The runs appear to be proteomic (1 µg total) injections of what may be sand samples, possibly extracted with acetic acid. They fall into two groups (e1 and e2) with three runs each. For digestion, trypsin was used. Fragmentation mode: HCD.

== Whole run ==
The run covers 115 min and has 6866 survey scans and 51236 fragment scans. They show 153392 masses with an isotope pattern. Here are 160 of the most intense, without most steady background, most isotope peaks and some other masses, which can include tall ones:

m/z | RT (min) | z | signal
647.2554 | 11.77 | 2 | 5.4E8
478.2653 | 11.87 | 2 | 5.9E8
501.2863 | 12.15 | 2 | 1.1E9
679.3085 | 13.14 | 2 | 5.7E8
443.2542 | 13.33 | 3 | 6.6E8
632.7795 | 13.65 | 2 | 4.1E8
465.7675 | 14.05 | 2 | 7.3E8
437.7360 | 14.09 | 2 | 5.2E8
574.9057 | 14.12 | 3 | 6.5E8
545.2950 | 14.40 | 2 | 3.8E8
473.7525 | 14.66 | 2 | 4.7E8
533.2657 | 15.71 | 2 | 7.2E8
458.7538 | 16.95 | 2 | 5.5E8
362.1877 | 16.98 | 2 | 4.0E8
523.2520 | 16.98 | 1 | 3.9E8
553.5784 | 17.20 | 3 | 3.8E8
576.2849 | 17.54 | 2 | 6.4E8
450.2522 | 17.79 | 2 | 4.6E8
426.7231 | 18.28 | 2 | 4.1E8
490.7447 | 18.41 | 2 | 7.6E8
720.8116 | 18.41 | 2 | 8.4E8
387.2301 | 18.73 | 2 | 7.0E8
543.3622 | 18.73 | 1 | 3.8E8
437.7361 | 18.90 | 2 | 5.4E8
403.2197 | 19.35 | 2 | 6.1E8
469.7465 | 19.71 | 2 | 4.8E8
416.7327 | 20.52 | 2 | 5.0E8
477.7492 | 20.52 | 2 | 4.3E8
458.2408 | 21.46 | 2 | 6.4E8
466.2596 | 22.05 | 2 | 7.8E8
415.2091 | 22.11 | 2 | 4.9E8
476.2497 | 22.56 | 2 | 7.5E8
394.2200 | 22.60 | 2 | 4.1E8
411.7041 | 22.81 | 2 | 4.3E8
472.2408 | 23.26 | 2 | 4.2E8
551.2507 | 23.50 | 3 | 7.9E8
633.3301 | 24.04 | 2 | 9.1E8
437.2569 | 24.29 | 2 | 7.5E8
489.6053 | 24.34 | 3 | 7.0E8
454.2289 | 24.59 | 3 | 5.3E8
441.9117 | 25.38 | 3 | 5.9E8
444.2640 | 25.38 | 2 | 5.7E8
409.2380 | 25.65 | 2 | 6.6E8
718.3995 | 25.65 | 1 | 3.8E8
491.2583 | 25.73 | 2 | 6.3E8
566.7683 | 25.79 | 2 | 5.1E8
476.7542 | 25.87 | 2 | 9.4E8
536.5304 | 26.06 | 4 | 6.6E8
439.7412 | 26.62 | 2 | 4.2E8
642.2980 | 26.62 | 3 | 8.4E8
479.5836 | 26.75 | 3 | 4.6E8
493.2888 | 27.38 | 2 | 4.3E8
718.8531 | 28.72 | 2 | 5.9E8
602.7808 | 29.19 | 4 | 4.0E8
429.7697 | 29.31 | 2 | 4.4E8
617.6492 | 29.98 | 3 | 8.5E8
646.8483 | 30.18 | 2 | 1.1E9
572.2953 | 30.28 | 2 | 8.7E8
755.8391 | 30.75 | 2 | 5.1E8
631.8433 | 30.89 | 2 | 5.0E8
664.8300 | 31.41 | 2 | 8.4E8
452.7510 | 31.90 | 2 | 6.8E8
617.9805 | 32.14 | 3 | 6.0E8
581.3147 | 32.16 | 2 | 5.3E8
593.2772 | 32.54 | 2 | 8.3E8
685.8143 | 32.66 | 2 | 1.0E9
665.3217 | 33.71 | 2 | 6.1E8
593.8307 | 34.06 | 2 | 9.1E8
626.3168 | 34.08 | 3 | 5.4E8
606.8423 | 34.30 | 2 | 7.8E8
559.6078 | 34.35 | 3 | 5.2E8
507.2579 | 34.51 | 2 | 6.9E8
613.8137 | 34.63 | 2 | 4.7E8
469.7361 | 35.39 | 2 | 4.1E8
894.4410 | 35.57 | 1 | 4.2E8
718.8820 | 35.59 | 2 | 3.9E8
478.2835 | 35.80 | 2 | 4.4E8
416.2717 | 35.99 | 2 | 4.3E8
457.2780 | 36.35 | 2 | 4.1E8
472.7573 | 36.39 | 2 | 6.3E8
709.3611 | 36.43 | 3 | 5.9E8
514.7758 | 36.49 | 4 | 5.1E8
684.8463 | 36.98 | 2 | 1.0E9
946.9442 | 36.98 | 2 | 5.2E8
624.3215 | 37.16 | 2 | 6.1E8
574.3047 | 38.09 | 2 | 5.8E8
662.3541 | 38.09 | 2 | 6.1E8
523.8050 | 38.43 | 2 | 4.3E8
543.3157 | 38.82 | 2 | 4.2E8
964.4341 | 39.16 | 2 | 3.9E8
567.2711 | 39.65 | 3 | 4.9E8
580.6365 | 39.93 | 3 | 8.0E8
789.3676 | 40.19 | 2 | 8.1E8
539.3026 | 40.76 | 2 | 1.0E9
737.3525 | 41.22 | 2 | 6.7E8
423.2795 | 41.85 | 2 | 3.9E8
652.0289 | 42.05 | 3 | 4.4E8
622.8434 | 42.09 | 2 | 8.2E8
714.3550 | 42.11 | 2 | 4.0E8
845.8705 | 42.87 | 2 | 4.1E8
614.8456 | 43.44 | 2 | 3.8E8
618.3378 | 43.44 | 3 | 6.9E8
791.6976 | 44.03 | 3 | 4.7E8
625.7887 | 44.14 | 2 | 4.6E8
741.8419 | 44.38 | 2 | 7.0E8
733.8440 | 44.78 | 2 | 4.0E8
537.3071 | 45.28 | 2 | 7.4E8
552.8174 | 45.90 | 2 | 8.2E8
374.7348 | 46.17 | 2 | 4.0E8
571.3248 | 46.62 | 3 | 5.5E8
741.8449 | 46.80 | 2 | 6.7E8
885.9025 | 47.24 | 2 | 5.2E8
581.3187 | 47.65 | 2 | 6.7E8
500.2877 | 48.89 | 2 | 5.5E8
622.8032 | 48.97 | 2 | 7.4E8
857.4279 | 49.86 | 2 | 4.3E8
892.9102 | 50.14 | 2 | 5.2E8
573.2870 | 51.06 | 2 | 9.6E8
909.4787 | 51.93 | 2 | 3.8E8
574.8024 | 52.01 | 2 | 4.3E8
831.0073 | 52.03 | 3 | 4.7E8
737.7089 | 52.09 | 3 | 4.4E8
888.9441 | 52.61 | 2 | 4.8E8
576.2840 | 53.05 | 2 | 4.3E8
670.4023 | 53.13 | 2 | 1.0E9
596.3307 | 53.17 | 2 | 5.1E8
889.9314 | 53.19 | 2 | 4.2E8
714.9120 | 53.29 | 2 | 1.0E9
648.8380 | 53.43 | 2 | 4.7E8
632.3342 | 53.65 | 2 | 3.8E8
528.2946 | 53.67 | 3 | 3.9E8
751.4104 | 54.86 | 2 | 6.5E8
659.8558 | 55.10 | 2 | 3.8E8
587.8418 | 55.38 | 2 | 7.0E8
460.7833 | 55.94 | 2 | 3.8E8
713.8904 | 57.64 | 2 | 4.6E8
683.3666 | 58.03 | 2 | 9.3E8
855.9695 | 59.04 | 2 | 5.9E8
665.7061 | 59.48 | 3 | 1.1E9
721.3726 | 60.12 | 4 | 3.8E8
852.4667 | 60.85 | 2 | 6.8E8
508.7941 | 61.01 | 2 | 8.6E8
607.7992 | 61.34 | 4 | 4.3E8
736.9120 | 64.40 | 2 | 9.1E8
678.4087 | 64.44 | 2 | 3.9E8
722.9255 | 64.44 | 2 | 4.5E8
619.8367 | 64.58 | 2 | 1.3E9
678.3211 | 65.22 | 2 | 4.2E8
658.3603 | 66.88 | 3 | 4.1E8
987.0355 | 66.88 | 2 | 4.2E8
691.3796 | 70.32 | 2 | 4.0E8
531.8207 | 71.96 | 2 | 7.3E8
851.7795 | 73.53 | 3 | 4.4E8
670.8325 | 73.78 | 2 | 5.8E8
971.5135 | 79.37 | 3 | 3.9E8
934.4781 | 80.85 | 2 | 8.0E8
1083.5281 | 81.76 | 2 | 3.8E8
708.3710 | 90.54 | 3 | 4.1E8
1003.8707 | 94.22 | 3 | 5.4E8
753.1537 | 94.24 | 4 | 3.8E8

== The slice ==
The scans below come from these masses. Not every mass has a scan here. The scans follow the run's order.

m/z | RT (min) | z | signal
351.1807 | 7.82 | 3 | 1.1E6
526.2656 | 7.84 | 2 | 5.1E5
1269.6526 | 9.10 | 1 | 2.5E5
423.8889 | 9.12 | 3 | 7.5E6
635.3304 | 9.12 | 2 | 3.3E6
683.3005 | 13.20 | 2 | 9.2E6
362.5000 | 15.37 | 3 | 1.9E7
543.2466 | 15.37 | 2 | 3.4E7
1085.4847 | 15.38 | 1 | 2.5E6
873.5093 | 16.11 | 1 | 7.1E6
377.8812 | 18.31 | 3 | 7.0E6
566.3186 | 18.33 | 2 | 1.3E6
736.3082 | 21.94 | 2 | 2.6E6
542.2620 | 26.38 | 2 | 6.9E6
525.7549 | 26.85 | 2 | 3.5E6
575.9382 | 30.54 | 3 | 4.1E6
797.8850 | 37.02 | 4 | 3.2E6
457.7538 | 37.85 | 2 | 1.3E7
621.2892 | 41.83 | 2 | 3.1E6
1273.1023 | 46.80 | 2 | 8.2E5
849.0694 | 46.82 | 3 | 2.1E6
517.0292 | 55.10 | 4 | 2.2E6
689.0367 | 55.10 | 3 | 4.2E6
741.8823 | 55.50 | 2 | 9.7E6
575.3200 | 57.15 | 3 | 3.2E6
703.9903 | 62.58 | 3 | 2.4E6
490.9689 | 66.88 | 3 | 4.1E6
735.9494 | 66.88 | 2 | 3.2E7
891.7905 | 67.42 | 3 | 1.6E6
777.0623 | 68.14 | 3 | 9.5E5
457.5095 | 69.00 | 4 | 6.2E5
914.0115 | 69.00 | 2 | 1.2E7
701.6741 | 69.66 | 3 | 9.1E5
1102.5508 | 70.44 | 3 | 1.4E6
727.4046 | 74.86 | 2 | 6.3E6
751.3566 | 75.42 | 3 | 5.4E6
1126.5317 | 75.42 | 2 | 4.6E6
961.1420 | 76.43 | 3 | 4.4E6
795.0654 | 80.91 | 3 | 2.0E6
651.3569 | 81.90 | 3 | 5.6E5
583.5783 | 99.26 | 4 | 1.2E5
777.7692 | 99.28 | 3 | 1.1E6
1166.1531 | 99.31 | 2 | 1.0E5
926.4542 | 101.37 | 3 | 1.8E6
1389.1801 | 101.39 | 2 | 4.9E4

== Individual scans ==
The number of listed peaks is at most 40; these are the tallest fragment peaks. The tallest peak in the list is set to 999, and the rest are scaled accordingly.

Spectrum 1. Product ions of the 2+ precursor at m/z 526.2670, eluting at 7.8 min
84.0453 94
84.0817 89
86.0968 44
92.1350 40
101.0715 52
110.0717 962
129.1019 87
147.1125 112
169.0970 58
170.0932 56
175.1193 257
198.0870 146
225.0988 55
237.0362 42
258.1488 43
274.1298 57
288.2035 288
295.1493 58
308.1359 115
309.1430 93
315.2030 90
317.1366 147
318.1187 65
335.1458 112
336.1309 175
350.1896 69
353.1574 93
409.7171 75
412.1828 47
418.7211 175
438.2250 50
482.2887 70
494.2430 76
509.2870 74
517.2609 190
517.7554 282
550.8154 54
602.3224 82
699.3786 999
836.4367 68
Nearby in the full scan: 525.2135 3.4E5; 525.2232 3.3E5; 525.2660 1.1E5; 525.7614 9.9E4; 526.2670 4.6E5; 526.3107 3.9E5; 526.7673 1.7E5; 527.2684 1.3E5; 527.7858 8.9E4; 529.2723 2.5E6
Proposed peptide: QSHPANELR
Match probability: 0.99
Also possible: n/a
Peaks accounted for:
imm. E-H2O	84.0453
imm. L/I	86.0968
a1	101.0715
imm. H	110.0717
PA internal	169.0970
y1	175.1193
b2-H2O	198.0870
SH internal	225.0988
y2	288.2035
b6-H2O++	309.1430
b3-H2O	335.1458
b3-NH3	336.1309
y6++	350.1896
b3	353.1574
y7-H2O++	409.7171
PANE internal	412.1828
y7++	418.7211
parent-H2O++	517.2609
parent-NH3++	517.7554
y5	602.3224
y6	699.3786
y7	836.4367

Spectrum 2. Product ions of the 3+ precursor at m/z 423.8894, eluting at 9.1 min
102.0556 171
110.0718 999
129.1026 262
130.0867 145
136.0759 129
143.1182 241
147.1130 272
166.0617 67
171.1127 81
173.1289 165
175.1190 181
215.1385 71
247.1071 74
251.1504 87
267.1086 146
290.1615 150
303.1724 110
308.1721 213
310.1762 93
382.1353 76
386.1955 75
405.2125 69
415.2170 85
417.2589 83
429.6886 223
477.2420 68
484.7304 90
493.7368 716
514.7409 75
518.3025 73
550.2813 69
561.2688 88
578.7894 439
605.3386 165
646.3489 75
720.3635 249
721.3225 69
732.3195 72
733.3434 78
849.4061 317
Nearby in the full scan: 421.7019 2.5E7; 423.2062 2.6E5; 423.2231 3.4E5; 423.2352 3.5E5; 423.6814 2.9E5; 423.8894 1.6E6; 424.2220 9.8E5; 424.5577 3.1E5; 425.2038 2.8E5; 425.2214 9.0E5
Proposed peptide: LGIHEDSTNRK
Match probability: 0.99
Also possible: n/a
Peaks accounted for:
imm. E	102.0556
imm. H	110.0718
y1-H2O	129.1026
y1-NH3	130.0867
a2	143.1182
y1	147.1130
b2	171.1127
IH internal	251.1504
HE internal	267.1086
y5++	303.1724
GIH internal	308.1721
HED internal	382.1353
y10+++	386.1955
y3	417.2589
y8-H2O++	484.7304
y8++	493.7368
y4	518.3025
y9++	550.2813
y10++	578.7894
y5	605.3386
y6	720.3635
y7	849.4061

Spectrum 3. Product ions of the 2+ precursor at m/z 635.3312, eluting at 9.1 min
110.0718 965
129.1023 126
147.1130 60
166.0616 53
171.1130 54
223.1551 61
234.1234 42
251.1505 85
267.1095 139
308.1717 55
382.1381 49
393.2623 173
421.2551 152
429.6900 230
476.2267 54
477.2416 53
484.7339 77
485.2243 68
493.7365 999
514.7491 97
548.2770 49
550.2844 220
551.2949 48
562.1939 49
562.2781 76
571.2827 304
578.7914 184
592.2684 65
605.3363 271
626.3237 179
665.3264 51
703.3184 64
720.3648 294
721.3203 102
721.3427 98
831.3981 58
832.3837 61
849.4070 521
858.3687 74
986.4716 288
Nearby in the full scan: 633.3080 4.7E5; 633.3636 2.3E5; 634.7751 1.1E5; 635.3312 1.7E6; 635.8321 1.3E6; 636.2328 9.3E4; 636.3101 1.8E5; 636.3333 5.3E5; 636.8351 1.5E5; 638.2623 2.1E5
Same neutral mass as scan 2, in a different charge state and at about the same time. Shared peaks include that scan's b2, y1, y5, y6, y7, y8++, y9++ and y10++.
Proposed peptide: LGIHEDSTNRK
Match probability: 0.99
Also possible: n/a
Peaks accounted for:
imm. H	110.0718
y1-H2O	129.1023
y1	147.1130
b2	171.1130
IH-CO internal	223.1551
IH internal	251.1505
HE internal	267.1095
GIH internal	308.1717
HED internal	382.1381
a4	393.2623
b4	421.2551
y8-H2O++	484.7339
y8-NH3++	485.2243
y8++	493.7365
y9++	550.2844
b10++	562.2781
y10++	578.7914
y5	605.3363
parent-H2O++	626.3237
b6	665.3264
y6	720.3648
y7-H2O	831.3981
y7-NH3	832.3837
y7	849.4070
y8	986.4716

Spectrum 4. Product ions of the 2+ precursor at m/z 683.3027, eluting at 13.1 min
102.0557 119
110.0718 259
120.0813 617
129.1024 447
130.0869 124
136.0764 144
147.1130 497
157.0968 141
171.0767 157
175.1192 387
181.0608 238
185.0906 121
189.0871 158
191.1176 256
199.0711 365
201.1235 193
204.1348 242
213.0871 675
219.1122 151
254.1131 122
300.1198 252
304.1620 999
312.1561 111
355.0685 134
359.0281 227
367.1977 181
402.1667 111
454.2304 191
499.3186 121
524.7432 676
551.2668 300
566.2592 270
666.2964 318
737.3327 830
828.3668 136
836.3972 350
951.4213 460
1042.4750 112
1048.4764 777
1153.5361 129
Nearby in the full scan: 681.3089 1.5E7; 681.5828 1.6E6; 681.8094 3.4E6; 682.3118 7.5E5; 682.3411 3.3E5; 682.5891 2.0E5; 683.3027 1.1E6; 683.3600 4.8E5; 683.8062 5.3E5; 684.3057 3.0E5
Proposed peptide: ESTPDVADSSTEK
Match probability: 0.90
Also possible: n/a
Peaks accounted for:
a1	102.0557
y1-H2O	129.1024
y1-NH3	130.0869
y1	147.1130
PD-CO internal	185.0906
a2	189.0871
b2-H2O	199.0711
PD internal	213.0871
b3-H2O	300.1198
PDV internal	312.1561
y10++	524.7432
y5	551.2668
y11-H2O++	566.2592
y6	666.2964
y7	737.3327
y8	836.3972
y9	951.4213
y10	1048.4764

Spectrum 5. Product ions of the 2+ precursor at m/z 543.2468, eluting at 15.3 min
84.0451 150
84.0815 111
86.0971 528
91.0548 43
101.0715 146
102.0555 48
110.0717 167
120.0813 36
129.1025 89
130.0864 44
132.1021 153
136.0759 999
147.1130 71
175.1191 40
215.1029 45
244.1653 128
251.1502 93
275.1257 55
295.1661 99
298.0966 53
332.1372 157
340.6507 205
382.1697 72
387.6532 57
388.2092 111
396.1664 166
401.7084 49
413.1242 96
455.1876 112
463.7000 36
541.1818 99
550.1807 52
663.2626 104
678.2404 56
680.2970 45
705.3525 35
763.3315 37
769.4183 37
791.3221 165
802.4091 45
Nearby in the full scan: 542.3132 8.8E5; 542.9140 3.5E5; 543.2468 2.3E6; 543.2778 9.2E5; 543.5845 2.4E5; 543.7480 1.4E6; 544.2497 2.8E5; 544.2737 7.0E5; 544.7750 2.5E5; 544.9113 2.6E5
Proposed peptide: IHHC[+57.0215]DQYL
Match probability: 0.98
Also possible: n/a
Peaks accounted for:
imm. Q-NH3	84.0451
imm. L/I	86.0971
imm. Q	101.0715
imm. H	110.0717
y1	132.1021
imm. Y	136.0759
b2	251.1502
HH internal	275.1257
y2	295.1661
HC[+57.0215] internal	298.0966
b5++	332.1372
b6-NH3++	387.6532
b3	388.2092
b6++	396.1664
HC[+57.0215]D internal	413.1242
HC[+57.0215]DQ internal	541.1818
HHC[+57.0215]D internal	550.1807
b5	663.2626
a6	763.3315
b6	791.3221

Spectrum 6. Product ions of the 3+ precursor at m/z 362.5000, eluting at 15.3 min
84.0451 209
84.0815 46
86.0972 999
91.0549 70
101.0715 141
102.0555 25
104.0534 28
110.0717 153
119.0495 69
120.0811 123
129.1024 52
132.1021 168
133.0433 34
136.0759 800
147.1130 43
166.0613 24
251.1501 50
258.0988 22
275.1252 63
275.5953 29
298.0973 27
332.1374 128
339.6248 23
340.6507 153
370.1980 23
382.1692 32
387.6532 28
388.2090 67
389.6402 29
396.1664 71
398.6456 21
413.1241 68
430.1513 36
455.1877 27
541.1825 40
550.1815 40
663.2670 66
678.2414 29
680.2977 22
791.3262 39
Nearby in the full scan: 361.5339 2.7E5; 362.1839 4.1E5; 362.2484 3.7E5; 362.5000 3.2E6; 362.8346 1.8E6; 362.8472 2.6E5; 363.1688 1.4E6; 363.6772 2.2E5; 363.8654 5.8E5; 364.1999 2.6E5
Same neutral mass as scan 5, in a different charge state and at about the same time. Recurring here: scan 5's b2, b3, b5, b5++, b6, b6++ and y1.
Proposed peptide: IHHC[+57.0215]DQYL
Match probability: 0.99
Also possible: n/a
Peaks accounted for:
imm. Q-NH3	84.0451
imm. L/I	86.0972
imm. Q	101.0715
imm. H	110.0717
y1	132.1021
imm. C(cam)	133.0433
imm. Y	136.0759
b2	251.1501
HH internal	275.1252
HC[+57.0215] internal	298.0973
b5++	332.1374
b3-H2O	370.1980
b6-NH3++	387.6532
b3	388.2090
b6++	396.1664
HC[+57.0215]D internal	413.1241
HC[+57.0215]DQ internal	541.1825
HHC[+57.0215]D internal	550.1815
b5	663.2670
b6	791.3262

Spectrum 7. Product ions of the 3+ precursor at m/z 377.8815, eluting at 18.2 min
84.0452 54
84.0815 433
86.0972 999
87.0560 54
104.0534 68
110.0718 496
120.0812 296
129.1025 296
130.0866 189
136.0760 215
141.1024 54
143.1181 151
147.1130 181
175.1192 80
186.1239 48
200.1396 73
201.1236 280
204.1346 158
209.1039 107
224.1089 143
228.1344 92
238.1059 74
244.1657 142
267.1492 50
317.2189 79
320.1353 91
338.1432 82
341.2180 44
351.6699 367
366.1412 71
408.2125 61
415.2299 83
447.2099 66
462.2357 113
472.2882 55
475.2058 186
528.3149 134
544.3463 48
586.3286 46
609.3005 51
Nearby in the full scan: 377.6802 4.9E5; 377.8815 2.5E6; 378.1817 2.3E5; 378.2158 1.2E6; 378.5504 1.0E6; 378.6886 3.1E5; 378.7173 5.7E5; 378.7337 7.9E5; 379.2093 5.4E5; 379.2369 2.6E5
Proposed peptide: HAEHINLLGK
Match probability: 0.99
Also possible: n/a
Peaks accounted for:
imm. E-H2O	84.0452
imm. K-NH3	84.0815
imm. L/I	86.0972
imm. N	87.0560
imm. H	110.0718
y1-H2O	129.1025
y1-NH3	130.0866
y1	147.1130
y2-H2O	186.1239
IN-CO internal	200.1396
y2	204.1346
b2	209.1039
IN internal	228.1344
b4++	238.1059
y3	317.2189
b3-H2O	320.1353
b3	338.1432
INL internal	341.2180
b6++	351.6699
b7++	408.2125
a4	447.2099
b4	475.2058
y5	544.3463

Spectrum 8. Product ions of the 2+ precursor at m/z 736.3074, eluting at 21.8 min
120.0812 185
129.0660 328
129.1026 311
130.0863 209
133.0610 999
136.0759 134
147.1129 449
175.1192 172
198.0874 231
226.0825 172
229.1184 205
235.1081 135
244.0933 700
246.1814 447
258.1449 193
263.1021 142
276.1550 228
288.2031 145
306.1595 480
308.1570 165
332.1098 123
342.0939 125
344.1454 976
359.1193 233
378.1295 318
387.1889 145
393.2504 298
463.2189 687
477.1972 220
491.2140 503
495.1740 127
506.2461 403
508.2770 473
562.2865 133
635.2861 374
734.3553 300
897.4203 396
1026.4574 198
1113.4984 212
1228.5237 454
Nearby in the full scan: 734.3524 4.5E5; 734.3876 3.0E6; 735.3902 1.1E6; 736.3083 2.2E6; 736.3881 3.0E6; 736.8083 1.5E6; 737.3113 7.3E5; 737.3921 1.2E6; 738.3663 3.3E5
Proposed peptide: N[+0.9840]QDSEYVETEEK
Match probability: 0.60
Also possible: NQ[+0.9840]DSEYVETEEK (0.40)
Peaks accounted for (best match):
y1-H2O	129.1026
y1-NH3	130.0863
imm. Y	136.0759
y1	147.1129
b2-H2O	226.0825
b2	244.0933
y2-H2O	258.1449
y2	276.1550
DSE internal	332.1098
b3-NH3	342.0939
b3	359.1193
y3-H2O	387.1889
DSEY internal	495.1740
y4	506.2461
y5	635.2861
y6	734.3553
y7	897.4203
y8	1026.4574
y9	1113.4984
y10	1228.5237

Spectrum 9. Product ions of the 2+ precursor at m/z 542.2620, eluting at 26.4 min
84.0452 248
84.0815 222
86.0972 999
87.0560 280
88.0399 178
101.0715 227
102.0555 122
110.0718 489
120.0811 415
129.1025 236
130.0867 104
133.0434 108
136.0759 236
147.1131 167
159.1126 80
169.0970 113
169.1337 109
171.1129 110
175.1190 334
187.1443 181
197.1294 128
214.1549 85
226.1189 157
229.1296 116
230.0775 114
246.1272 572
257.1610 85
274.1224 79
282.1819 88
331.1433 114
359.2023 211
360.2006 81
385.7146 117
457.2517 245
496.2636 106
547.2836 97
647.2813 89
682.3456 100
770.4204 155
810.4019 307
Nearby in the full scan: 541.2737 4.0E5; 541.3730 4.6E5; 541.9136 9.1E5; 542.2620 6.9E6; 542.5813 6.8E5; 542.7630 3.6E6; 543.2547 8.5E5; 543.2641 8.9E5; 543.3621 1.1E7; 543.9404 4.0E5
Proposed peptide: C[+57.0215]IGAWHPSR
Match probability: 0.99
Also possible: n/a
Peaks accounted for:
imm. L/I	86.0972
imm. H	110.0718
a1	133.0434
IG internal	171.1129
y1	175.1190
a2	246.1272
b2	274.1224
b3	331.1433
y3	359.2023
y4	496.2636
y5	682.3456
y7	810.4019

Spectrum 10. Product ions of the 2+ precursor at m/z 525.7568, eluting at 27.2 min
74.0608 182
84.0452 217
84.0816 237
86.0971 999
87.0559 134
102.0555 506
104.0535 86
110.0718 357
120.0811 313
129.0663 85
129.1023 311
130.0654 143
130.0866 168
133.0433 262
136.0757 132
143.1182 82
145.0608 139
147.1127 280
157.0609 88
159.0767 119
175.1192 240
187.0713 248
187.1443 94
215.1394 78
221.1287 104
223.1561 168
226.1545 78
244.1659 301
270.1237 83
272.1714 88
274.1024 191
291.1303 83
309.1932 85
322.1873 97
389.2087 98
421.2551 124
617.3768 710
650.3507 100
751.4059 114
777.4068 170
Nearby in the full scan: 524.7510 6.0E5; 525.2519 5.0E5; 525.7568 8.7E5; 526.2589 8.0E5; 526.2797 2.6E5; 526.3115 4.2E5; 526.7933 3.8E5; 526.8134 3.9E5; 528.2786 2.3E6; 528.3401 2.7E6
Proposed peptide: SGEC[+57.0215]PVVFR
Match probability: 0.99
Also possible: n/a
Peaks accounted for:
imm. E-H2O	84.0452
imm. E	102.0555
imm. F	120.0811
imm. C(cam)	133.0433
b2	145.0608
y1	175.1192
b3	274.1024
y5++	309.1932
y2	322.1873
y6++	389.2087
y3	421.2551
y5	617.3768
y6	777.4068

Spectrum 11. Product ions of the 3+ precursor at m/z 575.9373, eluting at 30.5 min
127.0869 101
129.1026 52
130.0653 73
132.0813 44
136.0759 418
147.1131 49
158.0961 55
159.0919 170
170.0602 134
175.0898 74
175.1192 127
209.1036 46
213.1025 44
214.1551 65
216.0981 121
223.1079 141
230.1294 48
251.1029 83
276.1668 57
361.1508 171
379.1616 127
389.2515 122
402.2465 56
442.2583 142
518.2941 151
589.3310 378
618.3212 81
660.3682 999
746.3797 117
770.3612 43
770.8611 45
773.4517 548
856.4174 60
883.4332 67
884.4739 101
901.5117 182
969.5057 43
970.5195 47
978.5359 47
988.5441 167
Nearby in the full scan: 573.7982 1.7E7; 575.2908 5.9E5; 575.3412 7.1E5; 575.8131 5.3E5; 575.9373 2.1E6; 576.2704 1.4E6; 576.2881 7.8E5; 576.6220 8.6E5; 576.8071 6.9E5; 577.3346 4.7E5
Proposed peptide: WANLDDQHQTDNLR
Match probability: 0.90
Also possible: n/a
Peaks accounted for:
imm. W	159.0919
y1	175.1192
a2	230.1294
y3	402.2465
y5	618.3212
y6	746.3797
y13++	770.3612
y13++ 13C	770.8611
y7	883.4332
Probably mixed in: YSQIAAEITR, charge 2, m/z 576.31; its peaks: b2 251.1029, y2 276.1668, b3 379.1616, y3 389.2515, y4 518.2941, y5 589.3310, y6 660.3682, y7 773.4517, y8 901.5117, y9 988.5441

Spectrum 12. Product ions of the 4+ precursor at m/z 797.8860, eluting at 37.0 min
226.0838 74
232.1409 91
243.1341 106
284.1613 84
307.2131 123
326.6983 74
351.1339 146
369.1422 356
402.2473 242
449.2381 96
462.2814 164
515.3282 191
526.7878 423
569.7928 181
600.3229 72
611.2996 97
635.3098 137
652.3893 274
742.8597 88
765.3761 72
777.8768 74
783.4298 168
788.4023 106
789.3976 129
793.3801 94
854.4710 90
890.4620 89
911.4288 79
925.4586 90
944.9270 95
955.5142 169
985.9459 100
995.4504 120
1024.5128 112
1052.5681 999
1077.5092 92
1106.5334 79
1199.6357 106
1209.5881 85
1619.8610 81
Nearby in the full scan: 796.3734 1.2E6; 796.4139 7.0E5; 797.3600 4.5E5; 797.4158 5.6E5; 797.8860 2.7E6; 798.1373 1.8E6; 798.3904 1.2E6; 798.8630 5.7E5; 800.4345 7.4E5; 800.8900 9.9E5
Proposed peptide: KPVHPNDHVNMSQSSNDTFPTAMHIAVGR selected as M+1
Match probability: 0.80
Also possible: KPVHPNDHVNMSQSSN[+0.9840]DTFPTAMHIAVGR (0.15)
Peaks accounted for (best match):
y2	232.1409
b3-H2O	307.2131
y6++	326.6983
y4	402.2473
b4	462.2814
y5	515.3282
y10++	526.7878
b10++	569.7928
y11++	600.3229
y17+++	611.2996
b11++	635.3098
y6	652.3893
b13++	742.8597
y14++	765.3761
y7	783.4298
b7	788.4023
parent-NH3++++	793.3801
y8	854.4710
b8	925.4586
y9	955.5142
b18-H2O++	985.9459
y10	1052.5681
y11	1199.6357

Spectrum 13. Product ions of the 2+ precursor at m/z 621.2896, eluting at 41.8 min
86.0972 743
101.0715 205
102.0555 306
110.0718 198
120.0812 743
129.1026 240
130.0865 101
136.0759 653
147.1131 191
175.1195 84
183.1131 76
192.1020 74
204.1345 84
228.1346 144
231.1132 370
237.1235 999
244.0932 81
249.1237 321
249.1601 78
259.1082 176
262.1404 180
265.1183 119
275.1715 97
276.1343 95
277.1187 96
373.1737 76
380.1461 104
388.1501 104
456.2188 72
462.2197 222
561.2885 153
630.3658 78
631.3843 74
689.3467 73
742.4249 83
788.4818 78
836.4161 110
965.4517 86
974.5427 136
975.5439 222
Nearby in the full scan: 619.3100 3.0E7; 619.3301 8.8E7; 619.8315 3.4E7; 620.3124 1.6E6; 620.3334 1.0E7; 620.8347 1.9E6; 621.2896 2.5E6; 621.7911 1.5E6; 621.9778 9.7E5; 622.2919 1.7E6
Proposed peptide: EFEFQVAEDK
Match probability: 0.99
Also possible: n/a
Peaks accounted for:
imm. Q	101.0715
a1	102.0555
imm. F	120.0812
y1-H2O	129.1026
y1-NH3	130.0865
y1	147.1131
a2	249.1237
b2-H2O	259.1082
y2	262.1404
b2	277.1187
y3-H2O	373.1737
b3-H2O	388.1501
y4	462.2197
y5	561.2885
y6	689.3467
y7	836.4161
y8	965.4517

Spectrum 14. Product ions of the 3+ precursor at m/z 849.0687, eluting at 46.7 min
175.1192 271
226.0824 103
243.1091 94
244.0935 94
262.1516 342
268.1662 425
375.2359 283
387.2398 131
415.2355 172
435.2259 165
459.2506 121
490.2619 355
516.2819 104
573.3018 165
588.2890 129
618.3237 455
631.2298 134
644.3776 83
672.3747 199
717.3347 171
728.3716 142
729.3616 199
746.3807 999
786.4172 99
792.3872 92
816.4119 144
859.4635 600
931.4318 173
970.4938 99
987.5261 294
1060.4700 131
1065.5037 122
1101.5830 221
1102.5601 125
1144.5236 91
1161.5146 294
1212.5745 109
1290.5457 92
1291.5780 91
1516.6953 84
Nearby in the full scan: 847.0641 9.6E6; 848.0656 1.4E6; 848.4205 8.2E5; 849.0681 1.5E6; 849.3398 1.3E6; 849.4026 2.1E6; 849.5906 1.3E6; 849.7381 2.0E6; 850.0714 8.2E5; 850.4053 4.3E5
Proposed peptide: PAVFTGVNNEDGDQNQIQQDISR
Match probability: 0.99
Also possible: n/a
Peaks accounted for:
y1	175.1192
NE-H2O internal	226.0824
QN internal	243.1091
NE internal	244.0935
y2	262.1516
b3	268.1662
y3	375.2359
a4	387.2398
b4	415.2355
y4	490.2619
b5	516.2819
b6	573.3018
y5	618.3237
a7	644.3776
b7	672.3747
y6-H2O	728.3716
y6-NH3	729.3616
y6	746.3807
b8	786.4172
y7	859.4635
y8-NH3	970.4938
y8	987.5261
b11	1144.5236
y13	1516.6953

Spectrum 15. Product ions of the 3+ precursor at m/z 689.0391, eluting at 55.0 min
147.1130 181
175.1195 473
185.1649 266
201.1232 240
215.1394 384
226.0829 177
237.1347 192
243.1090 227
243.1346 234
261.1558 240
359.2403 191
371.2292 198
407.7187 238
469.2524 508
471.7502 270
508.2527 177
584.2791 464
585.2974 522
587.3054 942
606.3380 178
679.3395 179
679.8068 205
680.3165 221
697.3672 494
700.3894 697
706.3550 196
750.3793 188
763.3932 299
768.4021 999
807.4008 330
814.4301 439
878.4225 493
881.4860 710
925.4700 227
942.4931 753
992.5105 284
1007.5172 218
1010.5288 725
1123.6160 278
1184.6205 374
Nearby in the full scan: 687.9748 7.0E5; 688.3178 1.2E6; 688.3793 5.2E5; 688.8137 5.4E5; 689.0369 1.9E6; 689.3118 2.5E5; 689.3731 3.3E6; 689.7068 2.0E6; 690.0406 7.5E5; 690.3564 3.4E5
Proposed peptide: KLETDINQLEIALDHANK
Match probability: 0.99
Also possible: n/a
Peaks accounted for:
y1	147.1130
LE-CO internal	215.1394
NQ internal	243.1090
LE internal	243.1346
y2	261.1558
b3	371.2292
b7++	407.7187
y4	469.2524
b8++	471.7502
y5	584.2791
b5	587.3054
y6	697.3672
b6	700.3894
y7	768.4021
b7	814.4301
y8	881.4860
b8-NH3	925.4700
b8	942.4931
y9-H2O	992.5105
y9	1010.5288
y10	1123.6160
b10	1184.6205

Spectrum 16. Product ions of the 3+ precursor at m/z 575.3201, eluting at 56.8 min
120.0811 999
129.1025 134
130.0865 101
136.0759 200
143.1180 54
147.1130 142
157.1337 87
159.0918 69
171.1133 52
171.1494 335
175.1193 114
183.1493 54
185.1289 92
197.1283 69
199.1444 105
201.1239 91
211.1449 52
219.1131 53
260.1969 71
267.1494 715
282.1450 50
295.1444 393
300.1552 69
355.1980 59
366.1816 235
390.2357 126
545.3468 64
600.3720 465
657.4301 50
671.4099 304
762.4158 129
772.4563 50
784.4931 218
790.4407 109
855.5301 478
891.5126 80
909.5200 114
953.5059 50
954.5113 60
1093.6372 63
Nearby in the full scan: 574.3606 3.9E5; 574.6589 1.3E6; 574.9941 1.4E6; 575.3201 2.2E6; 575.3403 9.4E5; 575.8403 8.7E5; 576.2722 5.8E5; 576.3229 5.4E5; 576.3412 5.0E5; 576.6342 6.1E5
Proposed peptide: VADAAINIYSSAAVLSR selected as M+3
Match probability: 0.60
Also possible: KYQLSLTGRNTDSLK (0.10)
Peaks accounted for (best match):
imm. Y	136.0759
a2	143.1180
b2	171.1133
y1	175.1193
y5	545.3468
y8	790.4407
y9	953.5059
y9 13C	954.5113

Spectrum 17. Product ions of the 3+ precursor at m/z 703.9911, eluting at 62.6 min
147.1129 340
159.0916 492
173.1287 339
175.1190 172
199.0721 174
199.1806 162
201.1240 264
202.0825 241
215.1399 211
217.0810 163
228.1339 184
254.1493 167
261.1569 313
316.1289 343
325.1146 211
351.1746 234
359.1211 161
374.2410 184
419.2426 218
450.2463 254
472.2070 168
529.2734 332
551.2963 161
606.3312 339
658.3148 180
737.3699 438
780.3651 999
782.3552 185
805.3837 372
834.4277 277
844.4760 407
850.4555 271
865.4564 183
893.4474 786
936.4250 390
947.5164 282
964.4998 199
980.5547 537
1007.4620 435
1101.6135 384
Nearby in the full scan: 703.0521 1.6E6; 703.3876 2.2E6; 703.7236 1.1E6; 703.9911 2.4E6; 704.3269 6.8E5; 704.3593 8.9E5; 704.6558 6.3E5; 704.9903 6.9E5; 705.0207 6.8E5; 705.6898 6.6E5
Proposed peptide: SNGTLLTDDWAMFEHTGSK
Match probability: 0.90
Also possible: n/a
Peaks accounted for:
y1	147.1129
imm. W	159.0916
b2	202.0825
y5	529.2734
y6	658.3148
y7	805.3837
y8	936.4250
y9	1007.4620
Probably mixed in: ESLNNLMTMLNK, charge 2, m/z 704.35; its peaks: b2 217.0810, y2 261.1569, y3 374.2410, y5 606.3312, y6 737.3699, y7 850.4555, y8 964.4998

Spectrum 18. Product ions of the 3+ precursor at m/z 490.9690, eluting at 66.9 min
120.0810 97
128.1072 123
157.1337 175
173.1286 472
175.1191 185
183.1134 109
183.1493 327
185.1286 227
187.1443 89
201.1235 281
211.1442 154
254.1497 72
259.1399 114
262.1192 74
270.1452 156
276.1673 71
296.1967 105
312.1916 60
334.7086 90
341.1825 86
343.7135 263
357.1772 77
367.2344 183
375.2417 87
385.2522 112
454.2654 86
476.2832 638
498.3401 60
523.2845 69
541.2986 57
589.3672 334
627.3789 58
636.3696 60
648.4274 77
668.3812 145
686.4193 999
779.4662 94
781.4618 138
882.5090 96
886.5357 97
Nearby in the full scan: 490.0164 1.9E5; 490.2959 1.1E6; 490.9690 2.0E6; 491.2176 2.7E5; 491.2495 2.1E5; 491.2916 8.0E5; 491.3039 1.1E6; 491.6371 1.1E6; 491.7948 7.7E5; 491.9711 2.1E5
Proposed peptide: LALSSLSLPLTVTR
Match probability: 0.99
Also possible: n/a
Peaks accounted for:
a2	157.1337
LS-CO internal	173.1286
y1	175.1191
LS-H2O internal	183.1134
LP-CO internal	183.1493
b2	185.1286
LS internal	201.1235
LP internal	211.1442
y2-NH3	259.1399
y2	276.1673
PLT internal	312.1916
y6-H2O++	334.7086
y6++	343.7135
b4-H2O	367.2344
b5-H2O	454.2654
y4	476.2832
y5	589.3672
y6	686.4193
y8	886.5357

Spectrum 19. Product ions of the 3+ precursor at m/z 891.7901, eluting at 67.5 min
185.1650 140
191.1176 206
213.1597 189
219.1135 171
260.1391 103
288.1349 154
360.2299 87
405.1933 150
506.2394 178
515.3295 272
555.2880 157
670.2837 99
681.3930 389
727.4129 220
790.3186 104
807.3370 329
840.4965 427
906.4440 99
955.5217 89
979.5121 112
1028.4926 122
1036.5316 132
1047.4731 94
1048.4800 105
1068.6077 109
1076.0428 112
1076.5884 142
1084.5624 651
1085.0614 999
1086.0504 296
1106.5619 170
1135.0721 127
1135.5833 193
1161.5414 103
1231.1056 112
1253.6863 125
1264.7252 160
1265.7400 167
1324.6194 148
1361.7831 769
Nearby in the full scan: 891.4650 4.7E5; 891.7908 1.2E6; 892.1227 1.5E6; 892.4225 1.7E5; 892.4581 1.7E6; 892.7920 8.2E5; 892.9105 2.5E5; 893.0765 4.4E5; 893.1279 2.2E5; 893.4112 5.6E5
Proposed peptide: AFWTPNGSAENHPPVIDLPDVQLR
Match probability: 0.90
Also possible: n/a
Peaks accounted for:
VI-CO internal	185.1650
a2	191.1176
VI internal	213.1597
b2	219.1135
WT-CO internal	260.1391
WT internal	288.1349
b3	405.1933
b4	506.2394
y4	515.3295
y12++	681.3930
y6	727.4129
y7	840.4965
y8	955.5217
y9	1068.6077
y20-NH3++	1076.0428
y20++	1084.5624
y20++ 13C	1085.0614
y11	1264.7252
y12	1361.7831

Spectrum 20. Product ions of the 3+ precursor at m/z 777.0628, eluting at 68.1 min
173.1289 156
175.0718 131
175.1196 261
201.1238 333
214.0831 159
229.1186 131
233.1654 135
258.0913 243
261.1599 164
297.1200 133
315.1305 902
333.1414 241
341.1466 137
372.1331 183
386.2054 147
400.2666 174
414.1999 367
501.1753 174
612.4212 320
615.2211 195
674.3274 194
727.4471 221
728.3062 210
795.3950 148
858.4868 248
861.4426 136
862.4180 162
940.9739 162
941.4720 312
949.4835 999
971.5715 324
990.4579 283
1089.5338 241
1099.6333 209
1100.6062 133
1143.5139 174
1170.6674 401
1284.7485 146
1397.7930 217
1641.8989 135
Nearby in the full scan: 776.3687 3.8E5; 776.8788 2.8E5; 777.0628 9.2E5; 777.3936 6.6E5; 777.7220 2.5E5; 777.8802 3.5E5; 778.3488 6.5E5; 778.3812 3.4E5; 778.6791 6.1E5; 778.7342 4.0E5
Proposed peptide: SSGTVPC[+57.0215]NENLAQLMDLVRPK
Match probability: 0.99
Also possible: n/a
Peaks accounted for:
TV-CO internal	173.1289
b2	175.0718
TV internal	201.1238
b3-H2O	214.0831
DL internal	229.1186
PC[+57.0215] internal	258.0913
b4-H2O	315.1305
b4	333.1414
PC[+57.0215]N internal	372.1331
y3	400.2666
b5-H2O	414.1999
PC[+57.0215]NE internal	501.1753
y5	612.4212
PC[+57.0215]NEN internal	615.2211
y6	727.4471
PC[+57.0215]NENL internal	728.3062
y7	858.4868
y16-NH3++	940.9739
y16-NH3++ 13C	941.4720
y16++	949.4835
y8	971.5715
y9	1099.6333
y10	1170.6674
y12	1397.7930

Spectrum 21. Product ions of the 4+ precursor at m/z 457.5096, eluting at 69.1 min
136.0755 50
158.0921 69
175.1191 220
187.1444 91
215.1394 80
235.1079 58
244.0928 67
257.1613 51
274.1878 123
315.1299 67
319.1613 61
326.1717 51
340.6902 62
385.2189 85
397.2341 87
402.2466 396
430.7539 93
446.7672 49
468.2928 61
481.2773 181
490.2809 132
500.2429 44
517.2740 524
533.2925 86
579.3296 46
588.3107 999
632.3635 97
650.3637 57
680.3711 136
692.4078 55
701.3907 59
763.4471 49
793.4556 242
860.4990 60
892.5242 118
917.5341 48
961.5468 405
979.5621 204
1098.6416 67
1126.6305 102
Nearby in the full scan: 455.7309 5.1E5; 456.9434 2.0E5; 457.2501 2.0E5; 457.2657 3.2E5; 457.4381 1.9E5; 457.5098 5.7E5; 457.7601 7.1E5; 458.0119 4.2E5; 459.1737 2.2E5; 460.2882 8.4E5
Proposed peptide: TPIRPDLVSFIADQVR
Match probability: 0.99
Also possible: n/a
Peaks accounted for:
y1-NH3	158.0921
y1	175.1191
SF internal	235.1079
DQ internal	244.0928
y2-NH3	257.1613
y2	274.1878
ADQ internal	315.1299
PDL internal	326.1717
b6++	340.6902
y3-NH3	385.2189
b7++	397.2341
y3	402.2466
b8++	446.7672
b4	468.2928
b9-H2O++	481.2773
b9++	490.2809
y4-NH3	500.2429
y4	517.2740
PIRPD internal	579.3296
y5	588.3107
b6	680.3711
PIRPDL internal	692.4078
y6	701.3907
b7	793.4556
b8	892.5242
b9-H2O	961.5468
b9	979.5621
b10	1126.6305

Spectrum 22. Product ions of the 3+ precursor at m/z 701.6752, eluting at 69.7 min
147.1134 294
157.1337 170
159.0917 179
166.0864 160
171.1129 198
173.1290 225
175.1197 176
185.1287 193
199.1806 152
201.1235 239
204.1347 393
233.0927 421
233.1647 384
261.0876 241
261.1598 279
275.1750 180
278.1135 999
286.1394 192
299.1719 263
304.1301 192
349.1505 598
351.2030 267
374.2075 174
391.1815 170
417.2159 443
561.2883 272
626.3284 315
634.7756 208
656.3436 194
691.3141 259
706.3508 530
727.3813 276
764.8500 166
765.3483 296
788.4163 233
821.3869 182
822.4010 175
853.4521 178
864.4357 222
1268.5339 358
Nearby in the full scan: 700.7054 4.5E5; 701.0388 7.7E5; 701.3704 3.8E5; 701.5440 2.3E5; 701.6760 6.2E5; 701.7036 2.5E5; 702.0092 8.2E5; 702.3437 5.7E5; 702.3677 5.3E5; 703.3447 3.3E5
Proposed peptide: YNALLFIDEC[+57.0215]HATGFFGK
Match probability: 0.99
Also possible: n/a
Peaks accounted for:
y1	147.1134
AL-CO internal	157.1337
AL internal	185.1287
y2	204.1347
LF-CO internal	233.1647
b2-NH3	261.0876
LF internal	261.1598
b2	278.1135
NAL internal	299.1719
b3	349.1505
y3	351.2030
y11++	634.7756
y6	656.3436
y12++	691.3141
y7	727.3813
y13++	764.8500
y13++ 13C	765.3483
y14++	821.3869
y8	864.4357
y11	1268.5339

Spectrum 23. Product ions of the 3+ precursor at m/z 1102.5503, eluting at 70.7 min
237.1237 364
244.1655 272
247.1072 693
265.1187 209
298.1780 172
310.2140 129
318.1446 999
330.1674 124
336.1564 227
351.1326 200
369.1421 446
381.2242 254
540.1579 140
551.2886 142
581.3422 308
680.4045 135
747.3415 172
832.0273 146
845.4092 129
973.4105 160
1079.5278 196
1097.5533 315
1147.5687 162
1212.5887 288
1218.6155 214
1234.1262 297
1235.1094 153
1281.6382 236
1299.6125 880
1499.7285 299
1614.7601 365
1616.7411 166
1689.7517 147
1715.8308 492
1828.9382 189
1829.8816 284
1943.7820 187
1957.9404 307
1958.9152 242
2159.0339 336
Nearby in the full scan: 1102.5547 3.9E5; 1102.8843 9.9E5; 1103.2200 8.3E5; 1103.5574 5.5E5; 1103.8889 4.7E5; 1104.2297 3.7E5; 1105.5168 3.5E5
Proposed peptide: YTALDSTSPLVSIELTDSISDDTSNVSLHPK
Match probability: 0.99
Also possible: n/a
Peaks accounted for:
a2	237.1237
y2	244.1655
b2-H2O	247.1072
b2	265.1187
SPL internal	298.1780
PLV internal	310.2140
b3-H2O	318.1446
SIE internal	330.1674
b3	336.1564
y3	381.2242
y5	581.3422
y6	680.4045
y20++	1079.5278
y10	1097.5533
y11	1212.5887
y23++	1234.1262
y12	1299.6125
y14	1499.7285
y15	1614.7601
y16	1715.8308
y18	1957.9404

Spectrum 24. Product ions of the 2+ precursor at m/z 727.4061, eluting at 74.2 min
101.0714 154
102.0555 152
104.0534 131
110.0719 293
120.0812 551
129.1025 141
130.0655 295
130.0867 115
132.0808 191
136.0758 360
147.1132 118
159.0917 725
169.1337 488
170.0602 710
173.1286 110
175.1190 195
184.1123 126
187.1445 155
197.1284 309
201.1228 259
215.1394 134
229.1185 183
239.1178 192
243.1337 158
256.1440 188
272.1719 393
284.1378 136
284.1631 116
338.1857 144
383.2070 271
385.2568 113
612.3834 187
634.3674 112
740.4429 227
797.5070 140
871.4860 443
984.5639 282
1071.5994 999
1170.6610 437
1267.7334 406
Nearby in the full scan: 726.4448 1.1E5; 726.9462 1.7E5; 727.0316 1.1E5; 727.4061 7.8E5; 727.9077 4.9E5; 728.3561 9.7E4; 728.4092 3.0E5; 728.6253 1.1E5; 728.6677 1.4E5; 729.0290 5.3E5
Proposed peptide: WPVSLMQNLLPR
Match probability: 0.99
Also possible: n/a
Peaks accounted for:
imm. Q	101.0714
imm. M	104.0534
imm. W	159.0917
PV-CO internal	169.1337
SL-CO internal	173.1286
y1	175.1190
PV internal	197.1284
SL internal	201.1228
a2	256.1440
y2	272.1719
b2	284.1378
PVS internal	284.1631
b3	383.2070
y3	385.2568
y5	612.3834
y11++	634.3674
y6	740.4429
y7	871.4860
y8	984.5639
y9	1071.5994
y10	1170.6610
y11	1267.7334

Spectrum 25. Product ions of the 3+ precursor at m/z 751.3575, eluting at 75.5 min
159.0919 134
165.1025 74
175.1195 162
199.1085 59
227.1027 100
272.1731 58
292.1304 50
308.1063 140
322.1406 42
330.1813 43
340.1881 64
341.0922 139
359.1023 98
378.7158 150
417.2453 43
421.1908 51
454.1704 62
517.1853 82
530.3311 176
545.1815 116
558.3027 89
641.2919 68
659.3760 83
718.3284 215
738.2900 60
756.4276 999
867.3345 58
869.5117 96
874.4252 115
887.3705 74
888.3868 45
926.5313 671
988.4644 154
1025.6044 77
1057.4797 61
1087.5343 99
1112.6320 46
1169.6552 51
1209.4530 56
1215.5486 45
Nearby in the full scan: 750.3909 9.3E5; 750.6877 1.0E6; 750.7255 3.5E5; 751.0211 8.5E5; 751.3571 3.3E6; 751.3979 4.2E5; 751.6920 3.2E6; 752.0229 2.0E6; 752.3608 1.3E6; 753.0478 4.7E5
Proposed peptide: FC[+57.0215]LEGMEESGSVGLPELLER
Match probability: 0.99
Also possible: n/a
Peaks accounted for:
y1	175.1195
PE-CO internal	199.1085
PE internal	227.1027
b2	308.1063
LPE internal	340.1881
y6++	378.7158
y3	417.2453
b3	421.1908
y4	530.3311
y5	659.3760
b6	738.2900
y6	756.4276
b7	867.3345
y7	869.5117
y8	926.5313
y9	1025.6044
y10	1112.6320
y11	1169.6552
b11-H2O	1209.4530

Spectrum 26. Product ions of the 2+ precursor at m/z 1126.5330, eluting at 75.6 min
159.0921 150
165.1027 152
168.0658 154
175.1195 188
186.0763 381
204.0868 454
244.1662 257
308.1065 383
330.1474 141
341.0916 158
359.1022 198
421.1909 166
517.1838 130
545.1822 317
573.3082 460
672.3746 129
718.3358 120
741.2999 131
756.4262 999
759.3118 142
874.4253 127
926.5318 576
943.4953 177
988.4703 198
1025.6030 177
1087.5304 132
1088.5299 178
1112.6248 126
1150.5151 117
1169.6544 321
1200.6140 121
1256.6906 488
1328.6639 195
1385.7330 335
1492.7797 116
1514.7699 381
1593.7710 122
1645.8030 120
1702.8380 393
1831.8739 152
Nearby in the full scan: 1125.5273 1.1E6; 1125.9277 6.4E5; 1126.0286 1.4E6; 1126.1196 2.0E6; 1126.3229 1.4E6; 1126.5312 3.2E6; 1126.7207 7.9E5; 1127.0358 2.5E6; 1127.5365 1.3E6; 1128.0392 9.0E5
The same neutral mass as scan 25, at another charge and at about the same time. Recurring here: scan 25's b2, b3, y1, y6, y8, y9, y10 and y11.
Proposed peptide: FC[+57.0215]LEGMEESGSVGLPELLER
Match probability: 0.99
Also possible: n/a
Peaks accounted for:
y1	175.1195
b2	308.1065
b3	421.1909
y6	756.4262
y8	926.5318
y9	1025.6030
y10	1112.6248
y11	1169.6544
y12	1256.6906
y13	1385.7330
y14	1514.7699
y15	1645.8030
y16	1702.8380
y17	1831.8739

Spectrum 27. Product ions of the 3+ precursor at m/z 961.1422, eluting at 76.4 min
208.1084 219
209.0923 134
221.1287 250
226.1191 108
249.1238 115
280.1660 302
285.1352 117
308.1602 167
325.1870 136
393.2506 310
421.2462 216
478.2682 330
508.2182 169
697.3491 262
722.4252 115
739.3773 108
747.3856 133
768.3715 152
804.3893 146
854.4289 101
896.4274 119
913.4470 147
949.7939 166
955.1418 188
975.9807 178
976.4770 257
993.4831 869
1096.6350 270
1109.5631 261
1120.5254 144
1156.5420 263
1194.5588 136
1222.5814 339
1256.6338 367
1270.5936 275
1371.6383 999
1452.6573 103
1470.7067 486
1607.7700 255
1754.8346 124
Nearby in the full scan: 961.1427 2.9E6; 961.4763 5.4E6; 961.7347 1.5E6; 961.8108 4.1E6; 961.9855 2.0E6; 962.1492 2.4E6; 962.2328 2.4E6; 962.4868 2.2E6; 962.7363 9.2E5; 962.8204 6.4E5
Proposed peptide: QPVLGFDSSPVFHVTNYPQFLSMDR
Match probability: 0.99
Also possible: n/a
Peaks accounted for:
b2-H2O	208.1084
b2-NH3	209.0923
b2	226.1191
FH internal	285.1352
b3-NH3	308.1602
b3	325.1870
b4-NH3	421.2462
b5-NH3	478.2682
y4	508.2182
b13-H2O++	697.3491
b7-H2O	739.3773
y6	768.3715
y13++	804.3893
b16-H2O++	854.4289
y7	896.4274
b9-H2O	913.4470
parent-H2O+++	955.1418
y16++	975.9807
y16++ 13C	976.4770
y8	993.4831
b11-H2O	1109.5631
y19++	1120.5254
y9	1156.5420
y21++	1222.5814
b12-H2O	1256.6338
y10	1270.5936
y11	1371.6383
y12	1470.7067
y13	1607.7700
y14	1754.8346

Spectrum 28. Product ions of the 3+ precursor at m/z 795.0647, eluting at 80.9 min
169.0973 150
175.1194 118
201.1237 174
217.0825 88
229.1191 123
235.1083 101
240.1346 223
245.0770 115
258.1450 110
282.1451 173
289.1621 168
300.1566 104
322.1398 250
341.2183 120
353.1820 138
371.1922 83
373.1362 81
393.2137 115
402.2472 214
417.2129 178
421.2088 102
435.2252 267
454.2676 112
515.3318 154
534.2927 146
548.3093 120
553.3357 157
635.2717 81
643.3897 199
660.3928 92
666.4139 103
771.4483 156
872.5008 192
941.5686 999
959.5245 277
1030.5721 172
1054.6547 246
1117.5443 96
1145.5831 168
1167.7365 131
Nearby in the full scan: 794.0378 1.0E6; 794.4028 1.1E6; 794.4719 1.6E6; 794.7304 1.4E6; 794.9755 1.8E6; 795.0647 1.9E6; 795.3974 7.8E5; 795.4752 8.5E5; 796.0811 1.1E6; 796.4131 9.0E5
Proposed peptide: not identified
Some peaks fit a peptide that may have been co-isolated: EVAAFAQFGSDLDASTQQLLNR, charge 3, m/z 794.40; its peaks: y1 175.1194, b2 229.1191, y2 289.1621, b3 300.1566, b4 371.1922, y3 402.2472, y4 515.3318, y5 643.3897, y6 771.4483, y7 872.5008, y8 959.5245, y10 1145.5831

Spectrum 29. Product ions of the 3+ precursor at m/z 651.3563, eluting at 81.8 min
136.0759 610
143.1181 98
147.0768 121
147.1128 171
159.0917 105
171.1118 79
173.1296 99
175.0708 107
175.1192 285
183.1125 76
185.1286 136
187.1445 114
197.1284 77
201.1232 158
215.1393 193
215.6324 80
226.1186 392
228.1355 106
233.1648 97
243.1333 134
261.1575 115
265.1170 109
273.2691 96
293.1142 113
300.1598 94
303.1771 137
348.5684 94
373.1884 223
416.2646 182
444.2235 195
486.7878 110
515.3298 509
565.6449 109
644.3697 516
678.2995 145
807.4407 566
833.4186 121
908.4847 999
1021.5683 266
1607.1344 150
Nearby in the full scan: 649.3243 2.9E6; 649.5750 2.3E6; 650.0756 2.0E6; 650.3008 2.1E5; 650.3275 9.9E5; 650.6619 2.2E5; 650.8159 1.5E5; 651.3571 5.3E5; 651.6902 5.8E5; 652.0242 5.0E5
Proposed peptide: SSPQFAVTLLTYEVLQR
Match probability: 0.99
Also possible: n/a
Peaks accounted for:
imm. Y	136.0759
AV-CO internal	143.1181
a2	147.0768
AV internal	171.1118
VT-CO internal	173.1296
b2	175.0708
y1	175.1192
VT-H2O internal	183.1125
TL-CO internal	187.1445
TL-H2O internal	197.1284
VT internal	201.1232
TL internal	215.1393
PQ internal	226.1186
TY internal	265.1170
YE internal	293.1142
y2	303.1771
PQF internal	373.1884
y3	416.2646
PQFA internal	444.2235
y4	515.3298
y5	644.3697
y6	807.4407
y7	908.4847
y8	1021.5683

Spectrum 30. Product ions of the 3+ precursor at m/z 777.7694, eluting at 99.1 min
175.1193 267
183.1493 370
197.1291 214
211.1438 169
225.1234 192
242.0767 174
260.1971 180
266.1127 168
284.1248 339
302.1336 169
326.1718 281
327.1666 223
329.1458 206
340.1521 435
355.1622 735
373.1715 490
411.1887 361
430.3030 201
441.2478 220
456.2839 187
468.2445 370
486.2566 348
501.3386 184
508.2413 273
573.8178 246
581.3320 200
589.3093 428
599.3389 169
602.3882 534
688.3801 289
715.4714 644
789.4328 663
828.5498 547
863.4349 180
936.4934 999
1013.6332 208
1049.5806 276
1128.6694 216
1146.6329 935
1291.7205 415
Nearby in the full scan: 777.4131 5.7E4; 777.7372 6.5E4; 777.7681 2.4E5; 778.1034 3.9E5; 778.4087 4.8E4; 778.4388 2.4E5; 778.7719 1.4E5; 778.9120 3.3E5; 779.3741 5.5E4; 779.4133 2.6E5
Proposed peptide: ETAAILAEQIYDNALITAGLIK
Match probability: 0.99
Also possible: n/a
Peaks accounted for:
y2	260.1971
b3-H2O	284.1248
b3	302.1336
AEQ internal	329.1458
b4-H2O	355.1622
b4	373.1715
y4	430.3030
b5-H2O	468.2445
b5	486.2566
y5	501.3386
b6-H2O	581.3320
b6	599.3389
y6	602.3882
y7	715.4714
y8	828.5498
y10	1013.6332
y11	1128.6694
y12	1291.7205

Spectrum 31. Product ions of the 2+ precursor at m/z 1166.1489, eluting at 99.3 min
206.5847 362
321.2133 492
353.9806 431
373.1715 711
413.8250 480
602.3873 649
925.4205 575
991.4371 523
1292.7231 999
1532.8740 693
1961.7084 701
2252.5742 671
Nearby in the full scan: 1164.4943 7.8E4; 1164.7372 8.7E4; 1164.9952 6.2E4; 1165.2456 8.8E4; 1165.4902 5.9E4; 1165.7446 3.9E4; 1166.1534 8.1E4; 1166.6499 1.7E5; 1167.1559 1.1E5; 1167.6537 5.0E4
Proposed peptide: ETAAILAEQIYDNALITAGLIK
Match probability: 0.60
Also possible: n/a
Peaks accounted for:
b4	373.1715
y6	602.3873
y14	1532.8740

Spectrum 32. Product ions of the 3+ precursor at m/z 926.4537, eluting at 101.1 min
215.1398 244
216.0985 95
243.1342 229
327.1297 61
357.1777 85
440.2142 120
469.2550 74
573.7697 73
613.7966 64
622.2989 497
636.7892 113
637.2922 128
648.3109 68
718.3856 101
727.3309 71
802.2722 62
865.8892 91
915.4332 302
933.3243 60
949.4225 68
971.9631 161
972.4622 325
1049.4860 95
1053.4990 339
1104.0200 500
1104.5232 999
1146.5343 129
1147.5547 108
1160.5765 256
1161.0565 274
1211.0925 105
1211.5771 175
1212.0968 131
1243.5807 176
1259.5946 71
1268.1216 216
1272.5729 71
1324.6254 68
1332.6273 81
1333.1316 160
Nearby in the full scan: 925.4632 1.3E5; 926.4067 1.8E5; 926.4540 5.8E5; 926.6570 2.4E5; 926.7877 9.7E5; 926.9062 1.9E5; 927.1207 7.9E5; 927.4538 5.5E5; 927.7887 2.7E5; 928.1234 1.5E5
Proposed peptide: IENTLTYIVTELDEMEREEFFR
Match probability: 0.99
Also possible: n/a
Peaks accounted for:
a2	215.1398
NT internal	216.0985
b2	243.1342
b3	357.1777
b4-H2O	440.2142
y3	469.2550
y9++	636.7892
y9++ 13C	637.2922
y5	727.3309
y13++	865.8892
y14++	915.4332
y15++	971.9631
y15++ 13C	972.4622
y16++	1053.4990
y17++	1104.0200
y17++ 13C	1104.5232
b19-NH3++	1146.5343
y18++	1160.5765
y19++	1211.0925
y20-NH3++	1259.5946
y20++	1268.1216
y9	1272.5729
y21++	1332.6273
y21++ 13C	1333.1316

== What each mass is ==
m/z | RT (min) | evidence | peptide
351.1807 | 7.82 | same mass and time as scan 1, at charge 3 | QSHPANELR
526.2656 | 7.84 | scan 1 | QSHPANELR
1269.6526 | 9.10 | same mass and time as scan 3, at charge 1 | LGIHEDSTNRK
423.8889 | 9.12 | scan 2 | LGIHEDSTNRK
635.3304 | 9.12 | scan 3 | LGIHEDSTNRK
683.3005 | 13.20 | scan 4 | ESTPDVADSSTEK
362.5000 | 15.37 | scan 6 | IHHC[+57.0215]DQYL
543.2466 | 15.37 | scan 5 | IHHC[+57.0215]DQYL
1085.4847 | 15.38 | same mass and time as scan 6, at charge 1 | IHHC[+57.0215]DQYL
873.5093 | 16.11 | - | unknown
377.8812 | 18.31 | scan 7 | HAEHINLLGK
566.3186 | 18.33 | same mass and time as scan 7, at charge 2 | HAEHINLLGK
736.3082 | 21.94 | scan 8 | N[+0.9840]QDSEYVETEEK (site uncertain)
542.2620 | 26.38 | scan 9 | C[+57.0215]IGAWHPSR
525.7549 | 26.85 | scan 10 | SGEC[+57.0215]PVVFR
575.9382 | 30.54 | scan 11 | WANLDDQHQTDNLR
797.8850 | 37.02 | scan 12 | KPVHPNDHVNMSQSSNDTFPTAMHIAVGR selected as M+1 (uncertain)
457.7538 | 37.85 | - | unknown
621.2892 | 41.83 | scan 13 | EFEFQVAEDK
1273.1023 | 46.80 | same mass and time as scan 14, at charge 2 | PAVFTGVNNEDGDQNQIQQDISR
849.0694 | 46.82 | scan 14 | PAVFTGVNNEDGDQNQIQQDISR
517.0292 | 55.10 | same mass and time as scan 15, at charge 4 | KLETDINQLEIALDHANK
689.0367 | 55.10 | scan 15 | KLETDINQLEIALDHANK
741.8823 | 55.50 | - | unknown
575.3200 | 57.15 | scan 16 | VADAAINIYSSAAVLSR selected as M+3 (uncertain)
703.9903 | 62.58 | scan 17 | SNGTLLTDDWAMFEHTGSK
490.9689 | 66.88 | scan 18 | LALSSLSLPLTVTR
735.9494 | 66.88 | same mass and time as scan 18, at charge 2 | LALSSLSLPLTVTR
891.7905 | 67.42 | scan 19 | AFWTPNGSAENHPPVIDLPDVQLR
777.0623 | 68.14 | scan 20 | SSGTVPC[+57.0215]NENLAQLMDLVRPK
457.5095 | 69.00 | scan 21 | TPIRPDLVSFIADQVR
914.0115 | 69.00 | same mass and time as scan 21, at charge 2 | TPIRPDLVSFIADQVR
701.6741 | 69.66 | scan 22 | YNALLFIDEC[+57.0215]HATGFFGK
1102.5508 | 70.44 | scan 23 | YTALDSTSPLVSIELTDSISDDTSNVSLHPK
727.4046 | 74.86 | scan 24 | WPVSLMQNLLPR
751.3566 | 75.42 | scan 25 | FC[+57.0215]LEGMEESGSVGLPELLER
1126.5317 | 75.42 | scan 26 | FC[+57.0215]LEGMEESGSVGLPELLER
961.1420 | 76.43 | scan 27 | QPVLGFDSSPVFHVTNYPQFLSMDR
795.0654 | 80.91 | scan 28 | unknown
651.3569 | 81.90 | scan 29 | SSPQFAVTLLTYEVLQR
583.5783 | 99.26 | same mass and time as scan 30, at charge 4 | ETAAILAEQIYDNALITAGLIK
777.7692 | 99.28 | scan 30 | ETAAILAEQIYDNALITAGLIK
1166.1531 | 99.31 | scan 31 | ETAAILAEQIYDNALITAGLIK (uncertain)
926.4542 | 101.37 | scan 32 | IENTLTYIVTELDEMEREEFFR
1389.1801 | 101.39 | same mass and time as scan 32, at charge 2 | IENTLTYIVTELDEMEREEFFR